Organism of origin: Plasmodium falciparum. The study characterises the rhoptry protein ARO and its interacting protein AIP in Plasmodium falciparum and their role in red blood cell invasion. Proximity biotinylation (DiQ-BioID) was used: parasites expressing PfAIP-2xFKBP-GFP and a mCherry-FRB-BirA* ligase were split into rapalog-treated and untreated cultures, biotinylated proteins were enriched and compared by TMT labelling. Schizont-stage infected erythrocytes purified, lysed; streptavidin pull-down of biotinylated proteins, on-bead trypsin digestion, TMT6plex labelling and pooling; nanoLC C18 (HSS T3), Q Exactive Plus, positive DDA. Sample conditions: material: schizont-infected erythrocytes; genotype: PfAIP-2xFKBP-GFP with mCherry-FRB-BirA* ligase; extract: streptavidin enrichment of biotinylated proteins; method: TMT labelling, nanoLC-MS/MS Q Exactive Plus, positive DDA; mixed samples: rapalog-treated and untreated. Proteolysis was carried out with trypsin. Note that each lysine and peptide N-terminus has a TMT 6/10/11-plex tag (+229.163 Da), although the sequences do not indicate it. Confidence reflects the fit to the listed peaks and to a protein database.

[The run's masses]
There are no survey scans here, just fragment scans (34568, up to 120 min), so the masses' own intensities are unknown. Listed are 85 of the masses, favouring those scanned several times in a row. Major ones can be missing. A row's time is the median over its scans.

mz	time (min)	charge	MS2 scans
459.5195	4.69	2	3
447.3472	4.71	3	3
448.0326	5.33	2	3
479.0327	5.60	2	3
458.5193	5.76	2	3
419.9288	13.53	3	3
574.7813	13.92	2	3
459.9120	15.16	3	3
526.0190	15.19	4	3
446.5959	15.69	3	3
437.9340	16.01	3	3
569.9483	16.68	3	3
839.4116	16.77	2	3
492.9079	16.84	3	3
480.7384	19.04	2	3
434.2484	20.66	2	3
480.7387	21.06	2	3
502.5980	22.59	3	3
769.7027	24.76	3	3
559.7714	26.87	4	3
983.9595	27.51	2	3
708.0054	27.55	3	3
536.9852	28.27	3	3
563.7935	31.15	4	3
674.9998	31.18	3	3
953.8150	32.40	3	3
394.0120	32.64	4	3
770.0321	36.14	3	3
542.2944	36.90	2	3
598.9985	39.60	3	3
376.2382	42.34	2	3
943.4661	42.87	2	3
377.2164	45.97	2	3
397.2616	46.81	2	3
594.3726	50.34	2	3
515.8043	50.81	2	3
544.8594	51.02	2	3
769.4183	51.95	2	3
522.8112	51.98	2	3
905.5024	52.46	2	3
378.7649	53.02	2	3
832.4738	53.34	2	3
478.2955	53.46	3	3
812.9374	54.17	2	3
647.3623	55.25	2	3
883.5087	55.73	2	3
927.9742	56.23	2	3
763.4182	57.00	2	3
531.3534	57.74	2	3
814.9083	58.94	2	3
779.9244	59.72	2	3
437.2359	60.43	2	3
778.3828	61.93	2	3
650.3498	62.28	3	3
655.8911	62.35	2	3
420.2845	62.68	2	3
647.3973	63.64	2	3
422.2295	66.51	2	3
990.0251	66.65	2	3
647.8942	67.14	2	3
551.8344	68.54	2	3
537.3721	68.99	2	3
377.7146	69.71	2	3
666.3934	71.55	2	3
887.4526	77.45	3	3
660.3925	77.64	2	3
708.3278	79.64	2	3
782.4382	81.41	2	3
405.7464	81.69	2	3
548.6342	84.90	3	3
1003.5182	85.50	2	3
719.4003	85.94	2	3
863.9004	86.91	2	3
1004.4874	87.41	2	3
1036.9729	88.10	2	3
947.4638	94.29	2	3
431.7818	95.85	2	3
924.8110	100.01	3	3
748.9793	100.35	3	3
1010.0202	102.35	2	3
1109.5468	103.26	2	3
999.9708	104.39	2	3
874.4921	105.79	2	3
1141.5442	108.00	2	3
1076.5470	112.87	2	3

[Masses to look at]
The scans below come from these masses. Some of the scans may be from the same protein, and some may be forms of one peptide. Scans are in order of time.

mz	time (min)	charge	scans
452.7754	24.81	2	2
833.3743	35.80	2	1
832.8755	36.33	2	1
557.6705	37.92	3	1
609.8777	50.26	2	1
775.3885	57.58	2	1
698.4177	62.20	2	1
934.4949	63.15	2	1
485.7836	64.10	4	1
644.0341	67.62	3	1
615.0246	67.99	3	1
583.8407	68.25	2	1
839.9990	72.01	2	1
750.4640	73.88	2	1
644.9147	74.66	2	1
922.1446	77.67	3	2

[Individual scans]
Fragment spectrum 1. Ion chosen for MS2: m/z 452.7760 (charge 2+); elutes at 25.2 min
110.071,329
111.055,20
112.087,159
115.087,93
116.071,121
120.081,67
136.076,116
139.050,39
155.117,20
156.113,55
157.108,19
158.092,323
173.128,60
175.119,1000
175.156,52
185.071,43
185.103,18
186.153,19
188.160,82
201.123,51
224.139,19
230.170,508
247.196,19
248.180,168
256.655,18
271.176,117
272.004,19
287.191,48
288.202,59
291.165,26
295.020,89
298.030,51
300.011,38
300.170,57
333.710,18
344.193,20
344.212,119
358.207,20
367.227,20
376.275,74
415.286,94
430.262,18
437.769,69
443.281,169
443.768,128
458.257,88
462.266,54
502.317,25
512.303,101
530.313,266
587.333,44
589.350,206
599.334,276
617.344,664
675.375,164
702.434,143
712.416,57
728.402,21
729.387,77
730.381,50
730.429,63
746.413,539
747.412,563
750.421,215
Assignment: GGVSSLR
Match confidence: 0.99
Peak identities:
* 175.12 = y1
* 617.34 = b5
* 230.17 = cleaved tag
* 158.09 = y1-NH3
* 599.33 = b5-H2O
* 530.31 = b4
* 589.35 = a5
* 443.28 = b3
* 112.09 = imm R-NH3
* 702.43 = a6
* 443.77 = precursor-H2O++
* 344.21 = b2
* 271.18 = y2-NH3
* 512.30 = b4-H2O
* 415.29 = a3
* 730.43 = b6
* 173.13 = internal SL-CO
* 288.20 = y2
* 712.42 = b6-H2O
* 462.27 = y4
* 201.12 = internal SL
* 287.19 = b1
* 502.32 = a4
* 358.21 = y3-NH3
* 157.11 = y1-H2O

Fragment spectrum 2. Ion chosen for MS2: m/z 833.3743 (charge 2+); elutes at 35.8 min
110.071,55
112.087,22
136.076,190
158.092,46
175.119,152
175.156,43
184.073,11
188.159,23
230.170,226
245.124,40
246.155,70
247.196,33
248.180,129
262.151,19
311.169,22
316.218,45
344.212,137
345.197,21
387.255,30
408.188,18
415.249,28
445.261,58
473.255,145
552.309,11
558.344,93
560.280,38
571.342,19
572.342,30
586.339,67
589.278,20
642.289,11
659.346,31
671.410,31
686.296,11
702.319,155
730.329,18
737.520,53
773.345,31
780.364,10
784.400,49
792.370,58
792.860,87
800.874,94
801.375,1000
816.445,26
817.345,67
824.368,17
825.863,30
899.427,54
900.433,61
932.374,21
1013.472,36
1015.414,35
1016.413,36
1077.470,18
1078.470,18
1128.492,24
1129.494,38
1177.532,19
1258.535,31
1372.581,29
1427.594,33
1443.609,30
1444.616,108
Assignment: NEIM[Oxidation]DDNYYSR via the M+1 peak
Match confidence: 0.99
Peak identities:
* 801.38 = precursor-CH4SO++ isotope
* 230.17 = cleaved tag
* 136.08 = imm Y
* 702.32 = y5
* 175.12 = y1
* 473.26 = b2
* 344.21 = b1
* 800.87 = precursor-CH4SO++
* 558.34 = a3
* 586.34 = b3
* 817.35 = y6
* 900.43 = b6-CH4SO isotope
* 445.26 = a2
* 899.43 = b6-CH4SO
* 784.40 = b5-CH4SO
* 158.09 = y1-NH3
* 316.22 = a1
* 245.12 = y2-NH3
* 1129.49 = y9-CH4SO isotope
* 1013.47 = b7-CH4SO
* 1016.41 = y8-CH4SO isotope
* 1015.41 = y8-CH4SO
* 1128.49 = y9-CH4SO
* 112.09 = imm R-NH3
* 932.37 = y7
* 262.15 = y2
* 408.19 = y3-NH3
* 1078.47 = b7 isotope
* 1077.47 = b7

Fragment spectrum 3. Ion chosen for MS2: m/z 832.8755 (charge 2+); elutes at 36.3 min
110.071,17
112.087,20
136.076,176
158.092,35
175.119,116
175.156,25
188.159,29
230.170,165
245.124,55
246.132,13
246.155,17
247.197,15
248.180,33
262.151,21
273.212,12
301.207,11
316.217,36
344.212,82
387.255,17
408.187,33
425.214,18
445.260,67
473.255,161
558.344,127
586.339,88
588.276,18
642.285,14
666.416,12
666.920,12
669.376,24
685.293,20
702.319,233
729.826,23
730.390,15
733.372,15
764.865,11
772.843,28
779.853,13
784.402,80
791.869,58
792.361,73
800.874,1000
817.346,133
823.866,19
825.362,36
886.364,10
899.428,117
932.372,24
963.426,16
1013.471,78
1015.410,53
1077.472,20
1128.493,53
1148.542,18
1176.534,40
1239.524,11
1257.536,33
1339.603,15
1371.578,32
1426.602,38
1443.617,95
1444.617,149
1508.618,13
Assignment: NEIM[Oxidation]DDNYYSR
Match confidence: 0.99
Peak identities:
* 800.87 = precursor-CH4SO++
* 702.32 = y5
* 136.08 = imm Y
* 230.17 = cleaved tag
* 473.26 = b2
* 817.35 = y6
* 558.34 = a3
* 899.43 = b6-CH4SO
* 175.12 = y1
* 586.34 = b3
* 344.21 = b1
* 784.40 = b5-CH4SO
* 1013.47 = b7-CH4SO
* 445.26 = a2
* 245.12 = y2-NH3
* 1128.49 = y9-CH4SO
* 1015.41 = y8-CH4SO
* 1176.53 = b8-CH4SO
* 316.22 = a1
* 158.09 = y1-NH3
* 1257.54 = y10-CH4SO
* 408.19 = y3-NH3
* 932.37 = y7
* 669.38 = b4-CH4SO
* 262.15 = y2
* 112.09 = imm R-NH3
* 685.29 = y5-NH3
* 1077.47 = b7
* 823.87 = precursor-H2O++
* 425.21 = y3
* 588.28 = y4
* 963.43 = b6
* 1339.60 = b9-CH4SO
* 733.37 = b4

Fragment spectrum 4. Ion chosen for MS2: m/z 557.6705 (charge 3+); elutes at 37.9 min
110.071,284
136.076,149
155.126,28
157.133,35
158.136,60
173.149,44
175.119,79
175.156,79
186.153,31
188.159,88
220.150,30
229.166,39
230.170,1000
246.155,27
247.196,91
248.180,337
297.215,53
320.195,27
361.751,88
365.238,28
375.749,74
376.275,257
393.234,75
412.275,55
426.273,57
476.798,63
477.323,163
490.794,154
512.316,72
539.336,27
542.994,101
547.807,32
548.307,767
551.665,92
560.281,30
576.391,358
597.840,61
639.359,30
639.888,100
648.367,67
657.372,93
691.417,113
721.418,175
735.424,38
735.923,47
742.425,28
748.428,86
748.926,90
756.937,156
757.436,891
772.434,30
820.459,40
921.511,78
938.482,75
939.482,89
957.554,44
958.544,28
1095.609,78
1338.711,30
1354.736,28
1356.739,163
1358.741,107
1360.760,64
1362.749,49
Assignment: YKTEDVTK
Match confidence: 0.99
Peak identities:
* 230.17 = cleaved tag
* 548.31 = b5++
* 576.39 = y3
* 376.28 = y1
* 477.32 = y2
* 490.79 = b4++
* 136.08 = imm Y
* 691.42 = y4
* 639.89 = y7++
* 551.67 = precursor-H2O+++
* 921.51 = y6
* 1095.61 = b5
* 393.23 = b1
* 375.75 = b2++
* 648.37 = b7++
* 597.84 = b6++
* 426.27 = b3++
* 820.46 = y5
* 639.36 = b7-H2O++
* 365.24 = a1

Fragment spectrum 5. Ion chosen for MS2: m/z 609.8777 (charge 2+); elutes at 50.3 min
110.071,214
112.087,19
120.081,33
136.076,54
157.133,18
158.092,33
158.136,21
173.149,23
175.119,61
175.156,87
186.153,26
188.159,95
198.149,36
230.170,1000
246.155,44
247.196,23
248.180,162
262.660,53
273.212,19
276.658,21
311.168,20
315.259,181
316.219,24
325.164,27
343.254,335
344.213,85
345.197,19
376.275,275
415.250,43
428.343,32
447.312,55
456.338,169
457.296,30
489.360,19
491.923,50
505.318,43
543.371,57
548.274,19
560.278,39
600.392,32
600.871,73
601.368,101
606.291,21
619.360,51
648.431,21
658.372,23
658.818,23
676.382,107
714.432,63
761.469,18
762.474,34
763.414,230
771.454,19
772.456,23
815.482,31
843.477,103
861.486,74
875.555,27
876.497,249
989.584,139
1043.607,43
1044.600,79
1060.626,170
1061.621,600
Assignment: LLSGNEK
Match confidence: 0.99
Peak identities:
* 230.17 = cleaved tag
* 343.25 = b1
* 376.28 = y1
* 876.50 = y6
* 763.41 = y5
* 315.26 = a1
* 456.34 = b2
* 676.38 = y4
* 843.48 = b6
* 601.37 = precursor-NH3++
* 600.87 = precursor-H2O++
* 714.43 = b5
* 543.37 = b3
* 619.36 = y3
* 505.32 = y2
* 428.34 = a2
* 600.39 = b4
* 815.48 = a6
* 658.37 = y4-H2O

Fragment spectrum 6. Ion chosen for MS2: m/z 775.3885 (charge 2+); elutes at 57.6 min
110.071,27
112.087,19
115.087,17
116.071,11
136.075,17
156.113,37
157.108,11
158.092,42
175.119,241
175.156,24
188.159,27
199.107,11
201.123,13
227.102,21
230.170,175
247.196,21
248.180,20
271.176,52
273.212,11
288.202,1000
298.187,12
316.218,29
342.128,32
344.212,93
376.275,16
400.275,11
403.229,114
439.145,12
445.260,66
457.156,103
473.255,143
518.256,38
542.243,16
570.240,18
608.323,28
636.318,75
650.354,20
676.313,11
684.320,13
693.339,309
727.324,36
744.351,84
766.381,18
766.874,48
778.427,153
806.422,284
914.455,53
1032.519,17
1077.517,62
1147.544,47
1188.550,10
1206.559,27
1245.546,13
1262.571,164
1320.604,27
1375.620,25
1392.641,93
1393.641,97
Assignment: NEYGIPEDDIR
Match confidence: 0.99
Peak identities:
* 288.20 = y2
* 693.34 = b4
* 806.42 = b5
* 175.12 = y1
* 230.17 = cleaved tag
* 1262.57 = b9
* 778.43 = a5
* 473.26 = b2
* 403.23 = y3
* 457.16 = internal PEDD
* 344.21 = b1
* 744.35 = y6
* 636.32 = b3
* 445.26 = a2
* 1077.52 = y9
* 914.46 = y8
* 271.18 = y2-NH3
* 766.87 = precursor-NH3++
* 1147.54 = b8
* 158.09 = y1-NH3
* 518.26 = y4
* 727.32 = y6-NH3
* 342.13 = internal PED
* 316.22 = a1
* 608.32 = a3
* 1206.56 = y10
* 227.10 = internal PE
* 112.09 = imm R-NH3
* 766.38 = precursor-H2O++
* 570.24 = internal PEDDI
* 136.08 = imm Y
* 1032.52 = b7
* 1245.55 = b9-NH3
* 199.11 = internal PE-CO
* 157.11 = y1-H2O
* 676.31 = b4-NH3
* 1188.55 = y10-H2O

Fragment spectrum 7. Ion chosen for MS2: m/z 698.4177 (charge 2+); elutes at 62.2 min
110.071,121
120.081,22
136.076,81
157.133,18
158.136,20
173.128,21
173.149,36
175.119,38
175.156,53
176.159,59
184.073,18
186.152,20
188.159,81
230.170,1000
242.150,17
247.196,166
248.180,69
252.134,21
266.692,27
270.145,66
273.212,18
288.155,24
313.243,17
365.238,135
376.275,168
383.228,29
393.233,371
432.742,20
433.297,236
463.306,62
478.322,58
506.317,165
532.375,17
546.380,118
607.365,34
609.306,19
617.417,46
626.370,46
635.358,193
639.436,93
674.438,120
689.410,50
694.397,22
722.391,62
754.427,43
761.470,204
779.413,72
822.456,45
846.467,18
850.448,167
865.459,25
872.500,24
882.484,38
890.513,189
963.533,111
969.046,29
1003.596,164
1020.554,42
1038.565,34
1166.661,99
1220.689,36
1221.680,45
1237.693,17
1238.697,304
Assignment: YIESGALGK
Match confidence: 0.99
Peak identities:
* 230.17 = cleaved tag
* 393.23 = b1
* 433.30 = y2
* 761.47 = y6
* 635.36 = b3
* 890.51 = y7
* 376.28 = y1
* 850.45 = b6
* 506.32 = b2
* 1003.60 = y8
* 365.24 = a1
* 674.44 = y5
* 546.38 = y3
* 963.53 = b7
* 136.08 = imm Y
* 779.41 = b5
* 722.39 = b4
* 478.32 = a2
* 689.41 = precursor-H2O++
* 617.42 = y4
* 822.46 = a6
* 1020.55 = b8
* 607.37 = a3
* 872.50 = y7-H2O
* 694.40 = a4
* 242.15 = internal GAL

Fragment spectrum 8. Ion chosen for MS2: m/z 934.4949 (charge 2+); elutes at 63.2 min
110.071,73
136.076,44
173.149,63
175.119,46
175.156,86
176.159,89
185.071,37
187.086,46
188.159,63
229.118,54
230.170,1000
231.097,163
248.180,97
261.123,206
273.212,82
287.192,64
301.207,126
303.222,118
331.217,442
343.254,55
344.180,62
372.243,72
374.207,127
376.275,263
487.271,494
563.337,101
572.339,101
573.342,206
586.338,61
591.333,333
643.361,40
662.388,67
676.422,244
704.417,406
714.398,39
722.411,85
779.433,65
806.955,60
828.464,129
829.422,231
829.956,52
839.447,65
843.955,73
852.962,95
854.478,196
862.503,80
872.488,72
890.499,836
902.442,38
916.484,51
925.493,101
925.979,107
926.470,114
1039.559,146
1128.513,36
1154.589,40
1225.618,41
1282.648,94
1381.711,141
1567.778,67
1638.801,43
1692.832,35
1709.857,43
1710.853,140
Assignment: AADVGADLSGKNEY
Match confidence: 0.99
Peak identities:
* 230.17 = cleaved tag
* 487.27 = b3
* 829.42 = b7
* 1039.56 = y7
* 1381.71 = y11
* 301.21 = b1
* 926.47 = y6
* 925.98 = precursor-NH3++
* 925.49 = precursor-H2O++
* 1282.65 = y10
* 722.41 = b11++
* 273.21 = a1
* 843.96 = b13++
* 372.24 = b2
* 1567.78 = y13
* 779.43 = b12++
* 839.45 = y5
* 586.34 = b4
* 136.08 = imm Y
* 1225.62 = y9
* 1154.59 = y8
* 643.36 = b5
* 714.40 = b6

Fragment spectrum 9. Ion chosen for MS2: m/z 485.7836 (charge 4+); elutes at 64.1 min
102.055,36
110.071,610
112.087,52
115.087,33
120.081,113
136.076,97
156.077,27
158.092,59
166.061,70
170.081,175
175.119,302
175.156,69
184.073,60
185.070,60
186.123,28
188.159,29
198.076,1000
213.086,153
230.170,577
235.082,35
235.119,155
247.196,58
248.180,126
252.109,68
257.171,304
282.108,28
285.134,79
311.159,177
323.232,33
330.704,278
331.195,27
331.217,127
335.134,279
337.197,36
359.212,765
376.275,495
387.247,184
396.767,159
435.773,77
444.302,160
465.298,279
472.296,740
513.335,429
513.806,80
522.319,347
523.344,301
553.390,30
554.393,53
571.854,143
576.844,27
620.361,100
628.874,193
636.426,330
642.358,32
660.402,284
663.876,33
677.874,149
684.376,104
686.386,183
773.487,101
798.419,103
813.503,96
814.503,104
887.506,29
Assignment: ELPN[Deamidated]NVNHFLKR
Match confidence: 0.98
Peak identities:
* 359.21 = b1
* 472.30 = b2
* 110.07 = imm H
* 230.17 = cleaved tag
* 522.32 = y6++
* 175.12 = y1
* 465.30 = y5++
* 628.87 = y8++
* 686.39 = y9++
* 444.30 = a2
* 396.77 = y4++
* 213.09 = internal PN[Deamidated]
* 677.87 = y9-NH3++
* 571.85 = y7++
* 331.22 = a1
* 120.08 = imm F
* 684.38 = b4
* 798.42 = b5
* 620.36 = y8-NH3++
* 513.81 = y6-NH3++
* 285.13 = internal HF
* 252.11 = internal NH
* 158.09 = y1-NH3
* 112.09 = imm R-NH3
* 102.06 = imm E
* 323.23 = y3++

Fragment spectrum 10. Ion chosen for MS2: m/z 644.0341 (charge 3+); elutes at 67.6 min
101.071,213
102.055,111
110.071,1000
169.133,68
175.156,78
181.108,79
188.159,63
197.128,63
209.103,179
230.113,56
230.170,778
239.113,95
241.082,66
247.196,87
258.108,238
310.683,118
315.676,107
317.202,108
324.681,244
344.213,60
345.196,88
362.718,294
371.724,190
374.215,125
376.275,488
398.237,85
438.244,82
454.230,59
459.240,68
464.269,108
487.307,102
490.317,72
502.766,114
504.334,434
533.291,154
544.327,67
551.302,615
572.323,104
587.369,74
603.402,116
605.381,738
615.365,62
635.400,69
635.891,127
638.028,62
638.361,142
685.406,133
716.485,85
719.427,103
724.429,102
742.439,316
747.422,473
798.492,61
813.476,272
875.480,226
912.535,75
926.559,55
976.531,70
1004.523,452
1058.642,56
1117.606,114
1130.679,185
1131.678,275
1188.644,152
Assignment: SFSPVQEIAHTQK
Match confidence: 0.99
Peak identities:
* 110.07 = imm H
* 230.17 = cleaved tag
* 605.38 = y3
* 551.30 = b3
* 376.28 = y1
* 747.42 = b5
* 1004.52 = b7
* 504.33 = y2
* 742.44 = y4
* 362.72 = y4-H2O++
* 813.48 = y5
* 258.11 = internal QE
* 875.48 = b6
* 101.07 = imm Q
* 371.72 = y4++
* 209.10 = internal AH
* 533.29 = b3-H2O
* 1188.64 = b9
* 638.36 = precursor-NH3+++
* 1117.61 = b8
* 102.06 = imm E
* 464.27 = b2
* 317.20 = b1
* 719.43 = a5
* 487.31 = y2-NH3
* 724.43 = y4-H2O
* 239.11 = internal HT
* 398.24 = y5-H2O++
* 181.11 = internal AH-CO
* 587.37 = y3-H2O
* 976.53 = a7
* 169.13 = internal PV-CO
* 197.13 = internal PV
* 638.03 = precursor-H2O+++
* 454.23 = internal PVQE
* 230.11 = internal TQ
* 926.56 = y6

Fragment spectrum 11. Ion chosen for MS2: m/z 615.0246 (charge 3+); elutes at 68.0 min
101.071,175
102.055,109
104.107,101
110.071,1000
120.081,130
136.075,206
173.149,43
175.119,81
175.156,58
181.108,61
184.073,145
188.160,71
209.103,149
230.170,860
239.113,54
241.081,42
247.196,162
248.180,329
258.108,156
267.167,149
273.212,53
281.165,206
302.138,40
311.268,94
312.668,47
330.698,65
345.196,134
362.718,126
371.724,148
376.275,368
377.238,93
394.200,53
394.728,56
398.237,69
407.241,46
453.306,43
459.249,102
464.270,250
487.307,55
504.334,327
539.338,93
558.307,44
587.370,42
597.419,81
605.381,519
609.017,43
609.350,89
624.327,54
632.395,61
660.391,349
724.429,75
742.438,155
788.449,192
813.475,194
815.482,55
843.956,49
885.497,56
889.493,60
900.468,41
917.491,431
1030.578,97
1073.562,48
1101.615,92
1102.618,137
Compared with scan 10, this peptide measures about 87.03 Da lighter. The peaks in common include that scan's y1, y2, y3, y4, y4++ and y5. Moved by the same mass: that scan's b2 to 377.24 (b1 here), b3 to 464.27 (b2 here), b5 to 660.39 (b4 here), b6 to 788.45 (b5 here), b7 to 917.49 (b6 here).
Assignment: FSPVQEIAHTQK
Match confidence: 0.99
Peak identities:
* 110.07 = imm H
* 230.17 = cleaved tag
* 605.38 = y3
* 917.49 = b6
* 376.28 = y1
* 660.39 = b4
* 504.33 = y2
* 464.27 = b2
* 813.48 = y5
* 788.45 = b5
* 101.07 = imm Q
* 258.11 = internal QE
* 742.44 = y4
* 209.10 = internal AH
* 371.72 = y4++
* 120.08 = imm F
* 362.72 = y4-H2O++
* 102.06 = imm E
* 1030.58 = b7
* 377.24 = b1
* 1101.62 = b8
* 609.35 = precursor-NH3+++
* 724.43 = y4-H2O
* 398.24 = y5-H2O++
* 181.11 = internal AH-CO
* 632.40 = a4
* 889.49 = a6
* 487.31 = y2-NH3
* 239.11 = internal HT
* 407.24 = y5++
* 609.02 = precursor-H2O+++
* 587.37 = y3-H2O
* 900.47 = b6-NH3

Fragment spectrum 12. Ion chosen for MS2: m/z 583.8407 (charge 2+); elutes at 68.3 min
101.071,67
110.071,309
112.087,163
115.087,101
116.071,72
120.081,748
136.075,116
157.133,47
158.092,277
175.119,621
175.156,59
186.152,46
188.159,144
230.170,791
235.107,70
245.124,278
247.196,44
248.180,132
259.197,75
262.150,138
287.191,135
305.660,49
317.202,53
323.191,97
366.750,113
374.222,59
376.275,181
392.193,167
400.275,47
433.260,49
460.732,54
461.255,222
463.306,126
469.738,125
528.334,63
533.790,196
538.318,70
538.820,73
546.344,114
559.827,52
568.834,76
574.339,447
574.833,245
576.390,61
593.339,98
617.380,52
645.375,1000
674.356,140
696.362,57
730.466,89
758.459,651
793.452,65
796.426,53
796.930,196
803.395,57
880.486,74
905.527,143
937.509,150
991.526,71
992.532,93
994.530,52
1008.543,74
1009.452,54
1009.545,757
Assignment: GSSIALFSR
Match confidence: 0.99
Peak identities:
* 645.38 = b5
* 230.17 = cleaved tag
* 120.08 = imm F
* 758.46 = b6
* 175.12 = y1
* 574.34 = b4
* 245.12 = y2-NH3
* 158.09 = y1-NH3
* 574.83 = precursor-H2O++
* 461.26 = b3
* 392.19 = y3-NH3
* 112.09 = imm R-NH3
* 905.53 = b7
* 262.15 = y2
* 287.19 = b1
* 546.34 = a4
* 593.34 = y5
* 730.47 = a6
* 259.20 = a1
* 880.49 = y8
* 235.11 = internal FS
* 793.45 = y7
* 374.22 = b2
* 617.38 = a5
* 433.26 = a3

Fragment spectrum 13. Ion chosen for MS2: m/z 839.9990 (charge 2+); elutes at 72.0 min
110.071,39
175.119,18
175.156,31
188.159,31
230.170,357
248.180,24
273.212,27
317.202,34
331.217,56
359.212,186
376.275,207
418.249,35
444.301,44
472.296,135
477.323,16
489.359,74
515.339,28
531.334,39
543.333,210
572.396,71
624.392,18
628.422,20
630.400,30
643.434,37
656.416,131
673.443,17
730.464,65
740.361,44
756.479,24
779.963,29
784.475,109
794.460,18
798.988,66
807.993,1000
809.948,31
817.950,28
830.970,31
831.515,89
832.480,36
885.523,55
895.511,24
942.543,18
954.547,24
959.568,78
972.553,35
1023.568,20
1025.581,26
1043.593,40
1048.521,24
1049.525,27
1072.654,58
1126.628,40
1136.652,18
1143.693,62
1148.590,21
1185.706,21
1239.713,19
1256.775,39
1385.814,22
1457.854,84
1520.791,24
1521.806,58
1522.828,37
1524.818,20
Assignment: ELALQTSAM[Oxidation]IK
Match confidence: 0.99
Peak identities:
* 807.99 = precursor-CH4SO++
* 230.17 = cleaved tag
* 543.33 = b3
* 376.28 = y1
* 359.21 = b1
* 472.30 = b2
* 656.42 = b4
* 784.48 = b5
* 831.52 = y6-CH4SO
* 959.57 = y7-CH4SO
* 489.36 = y2
* 572.40 = y3-CH4SO
* 730.46 = y5-CH4SO
* 1143.69 = y9-CH4SO
* 1072.65 = y8-CH4SO
* 331.22 = a1
* 885.52 = b6
* 444.30 = a2
* 1126.63 = b9-CH4SO
* 1043.59 = b8
* 1256.78 = y10-CH4SO
* 643.43 = y4-CH4SO
* 972.55 = b7
* 515.34 = a3
* 1025.58 = b8-H2O
* 954.55 = b7-H2O
* 895.51 = y6
* 756.48 = a5
* 1023.57 = y7
* 628.42 = a4
* 1239.71 = b10-CH4SO
* 794.46 = y5
* 1136.65 = y8

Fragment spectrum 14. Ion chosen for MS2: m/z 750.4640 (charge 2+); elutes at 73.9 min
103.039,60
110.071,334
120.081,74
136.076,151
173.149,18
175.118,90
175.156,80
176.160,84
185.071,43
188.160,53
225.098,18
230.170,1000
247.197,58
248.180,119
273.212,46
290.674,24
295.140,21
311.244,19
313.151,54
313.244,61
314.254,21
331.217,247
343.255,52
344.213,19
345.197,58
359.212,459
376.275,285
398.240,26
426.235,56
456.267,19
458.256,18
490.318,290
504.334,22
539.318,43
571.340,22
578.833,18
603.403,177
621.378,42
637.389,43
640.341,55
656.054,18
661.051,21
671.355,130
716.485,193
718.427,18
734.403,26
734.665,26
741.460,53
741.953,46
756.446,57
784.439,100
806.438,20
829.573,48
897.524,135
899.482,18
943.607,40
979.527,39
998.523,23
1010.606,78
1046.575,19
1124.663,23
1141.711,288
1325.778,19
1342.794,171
Assignment: EPTNILINK
Match confidence: 0.99
Peak identities:
* 230.17 = cleaved tag
* 359.21 = b1
* 490.32 = y2
* 1141.71 = y8
* 376.28 = y1
* 331.22 = a1
* 716.49 = y4
* 603.40 = y3
* 897.52 = b6
* 671.36 = b4
* 784.44 = b5
* 1010.61 = b7
* 756.45 = a5
* 426.24 = internal PTNI
* 313.15 = internal PTN
* 741.46 = precursor-H2O++
* 829.57 = y5
* 741.95 = precursor-NH3++
* 539.32 = internal PTNIL
* 943.61 = y6
* 295.14 = internal PTN-H2O
* 456.27 = b2

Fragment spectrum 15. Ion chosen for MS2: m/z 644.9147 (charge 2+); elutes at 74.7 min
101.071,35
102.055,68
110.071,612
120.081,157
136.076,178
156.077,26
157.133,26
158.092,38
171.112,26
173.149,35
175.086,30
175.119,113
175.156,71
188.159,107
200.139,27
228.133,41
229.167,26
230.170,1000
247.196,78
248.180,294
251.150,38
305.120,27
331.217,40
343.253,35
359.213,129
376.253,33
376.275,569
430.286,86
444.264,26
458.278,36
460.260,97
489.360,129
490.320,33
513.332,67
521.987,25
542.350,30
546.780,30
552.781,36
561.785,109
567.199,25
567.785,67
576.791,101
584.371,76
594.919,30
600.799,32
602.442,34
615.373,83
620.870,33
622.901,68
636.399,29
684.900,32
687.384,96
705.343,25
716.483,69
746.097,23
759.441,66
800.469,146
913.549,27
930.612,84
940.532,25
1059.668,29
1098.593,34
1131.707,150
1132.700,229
Assignment: ETINLIK
Match confidence: 0.98
Peak identities:
* 230.17 = cleaved tag
* 376.28 = y1
* 800.47 = b5
* 359.21 = b1
* 489.36 = y2
* 460.26 = b2
* 687.38 = b4
* 930.61 = y6
* 716.48 = y4
* 102.06 = imm E
* 331.22 = a1
* 602.44 = y3
* 636.40 = precursor-NH3++
* 913.55 = b6

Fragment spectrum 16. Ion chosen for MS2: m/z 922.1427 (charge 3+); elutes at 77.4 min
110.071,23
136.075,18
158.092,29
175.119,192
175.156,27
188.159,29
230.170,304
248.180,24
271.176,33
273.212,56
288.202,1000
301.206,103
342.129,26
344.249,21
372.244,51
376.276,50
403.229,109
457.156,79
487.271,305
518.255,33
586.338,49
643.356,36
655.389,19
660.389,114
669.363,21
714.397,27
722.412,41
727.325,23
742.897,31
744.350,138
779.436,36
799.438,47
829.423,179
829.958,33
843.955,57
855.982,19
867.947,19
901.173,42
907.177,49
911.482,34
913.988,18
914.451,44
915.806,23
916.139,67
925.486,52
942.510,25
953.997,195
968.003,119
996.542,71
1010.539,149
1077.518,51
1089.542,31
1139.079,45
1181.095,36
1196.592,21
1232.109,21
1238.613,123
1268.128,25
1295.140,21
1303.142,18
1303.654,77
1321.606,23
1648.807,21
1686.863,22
Assignment: AADVGADLSGKNEYGIPEDDIR via the M+1 peak
Match confidence: 0.99
Peak identities:
* 288.20 = y2
* 487.27 = b3
* 230.17 = cleaved tag
* 954.00 = b15++
* 175.12 = y1
* 829.42 = b7
* 1010.54 = b16++
* 744.35 = y6
* 1238.61 = b20++
* 968.00 = y15++
* 403.23 = y3
* 301.21 = b1
* 457.16 = internal PEDD
* 916.14 = precursor-NH3+++
* 843.96 = b13++
* 273.21 = a1
* 925.49 = b14++
* 372.24 = b2
* 1077.52 = y9
* 586.34 = b4
* 1139.08 = y19++
* 914.45 = y8
* 722.41 = b11++
* 1181.10 = b19++
* 779.44 = b12++
* 643.36 = b5
* 271.18 = y2-NH3
* 518.26 = y4
* 1089.54 = y18++
* 158.09 = y1-NH3
* 714.40 = b6
* 342.13 = internal PED
* 942.51 = b8
* 915.81 = precursor-H2O+++
* 727.33 = y6-NH3
* 1196.59 = y20++
* 1232.11 = y21++
* 344.25 = a2
* 867.95 = y13++
* 136.08 = imm Y

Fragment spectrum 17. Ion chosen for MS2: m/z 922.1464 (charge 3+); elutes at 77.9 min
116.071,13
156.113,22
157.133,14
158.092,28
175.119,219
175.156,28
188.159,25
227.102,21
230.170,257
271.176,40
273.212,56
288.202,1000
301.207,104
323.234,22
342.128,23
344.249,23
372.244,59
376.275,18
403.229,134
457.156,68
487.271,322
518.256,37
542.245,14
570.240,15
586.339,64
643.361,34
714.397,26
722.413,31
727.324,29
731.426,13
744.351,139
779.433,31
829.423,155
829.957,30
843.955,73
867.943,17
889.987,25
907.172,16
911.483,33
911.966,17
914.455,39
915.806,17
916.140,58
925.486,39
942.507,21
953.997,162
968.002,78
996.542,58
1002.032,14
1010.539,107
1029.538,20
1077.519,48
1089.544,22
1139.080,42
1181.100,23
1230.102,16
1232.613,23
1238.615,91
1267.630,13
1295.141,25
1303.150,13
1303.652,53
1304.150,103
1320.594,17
Assignment: AADVGADLSGKNEYGIPEDDIR via the M+1 peak
Match confidence: 0.99
Peak identities:
* 288.20 = y2
* 487.27 = b3
* 230.17 = cleaved tag
* 175.12 = y1
* 954.00 = b15++
* 829.42 = b7
* 744.35 = y6
* 403.23 = y3
* 1010.54 = b16++
* 301.21 = b1
* 1238.62 = b20++
* 968.00 = y15++
* 843.96 = b13++
* 457.16 = internal PEDD
* 586.34 = b4
* 372.24 = b2
* 916.14 = precursor-NH3+++
* 273.21 = a1
* 1077.52 = y9
* 1139.08 = y19++
* 271.18 = y2-NH3
* 914.46 = y8
* 925.49 = b14++
* 518.26 = y4
* 643.36 = b5
* 722.41 = b11++
* 779.43 = b12++
* 727.32 = y6-NH3
* 158.09 = y1-NH3
* 714.40 = b6
* 1181.10 = b19++
* 342.13 = internal PED
* 344.25 = a2
* 1089.54 = y18++
* 942.51 = b8
* 227.10 = internal PE
* 1029.54 = b9
* 867.94 = y13++
* 1320.59 = y11
* 915.81 = precursor-H2O+++
* 1230.10 = b20-NH3++
* 570.24 = internal PEDDI
* 1002.03 = b16-NH3++

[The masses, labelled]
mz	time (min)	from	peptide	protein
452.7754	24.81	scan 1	GGVSSLR	KRT10 of Homo sapiens (or a close relative), a contaminant
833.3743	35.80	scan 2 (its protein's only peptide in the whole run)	NEIM[Oxidation]DDNYYSR via the M+1 peak	Plasmodium RESA N-terminal domain-containing protein (C0H4Z7) (rests on one peptide)
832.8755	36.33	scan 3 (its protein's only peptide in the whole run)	NEIM[Oxidation]DDNYYSR	Plasmodium RESA N-terminal domain-containing protein (C0H4Z7) (rests on one peptide)
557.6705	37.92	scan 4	YKTEDVTK	RNA helicase (A0T1H2)
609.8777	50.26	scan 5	LLSGNEK	KRT10 of Homo sapiens (or a close relative), a contaminant
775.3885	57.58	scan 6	NEYGIPEDDIR	VP1
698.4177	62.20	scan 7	YIESGALGK	VP1
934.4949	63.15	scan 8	AADVGADLSGKNEY	VP1
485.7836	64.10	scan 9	ELPN[Deamidated]NVNHFLKR	Cullin-like protein, putative (C6KTD3)
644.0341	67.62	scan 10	SFSPVQEIAHTQK	VP1
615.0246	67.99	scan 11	FSPVQEIAHTQK	VP1
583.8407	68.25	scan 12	GSSIALFSR	VP1
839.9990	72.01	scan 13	ELALQTSAM[Oxidation]IK	RNA helicase (A0T1H2)
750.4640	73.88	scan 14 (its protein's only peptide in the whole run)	EPTNILINK	Magnesium transporter (C0H599) (rests on one peptide)
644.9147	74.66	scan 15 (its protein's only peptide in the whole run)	ETINLIK	Conserved oligomeric Golgi complex subunit 2, putative (Q8II59) (rests on one peptide)
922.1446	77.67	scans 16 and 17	AADVGADLSGKNEYGIPEDDIR via the M+1 peak	VP1

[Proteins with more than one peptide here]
- Scans 1 and 5: 2 peptides of Keratin, type I cytoskeletal 10 (KRT10, P13645, Homo sapiens), a common contaminant. These scans cover residues 29-35 and 141-147 of its 584 residues.
- Scans 4 and 13: 2 peptides of RNA helicase (A0T1H2). These scans cover residues 49-56 and 139-149 of its 433 residues.
- Scans 6, 7, 8, 10, 11, 12, 16 and 17: 7 peptides of H(+)-exporting diphosphatase (VP1, O97154). These scans cover residues 187-195, 204-225, 383-395 and 647-655 of its 717 residues.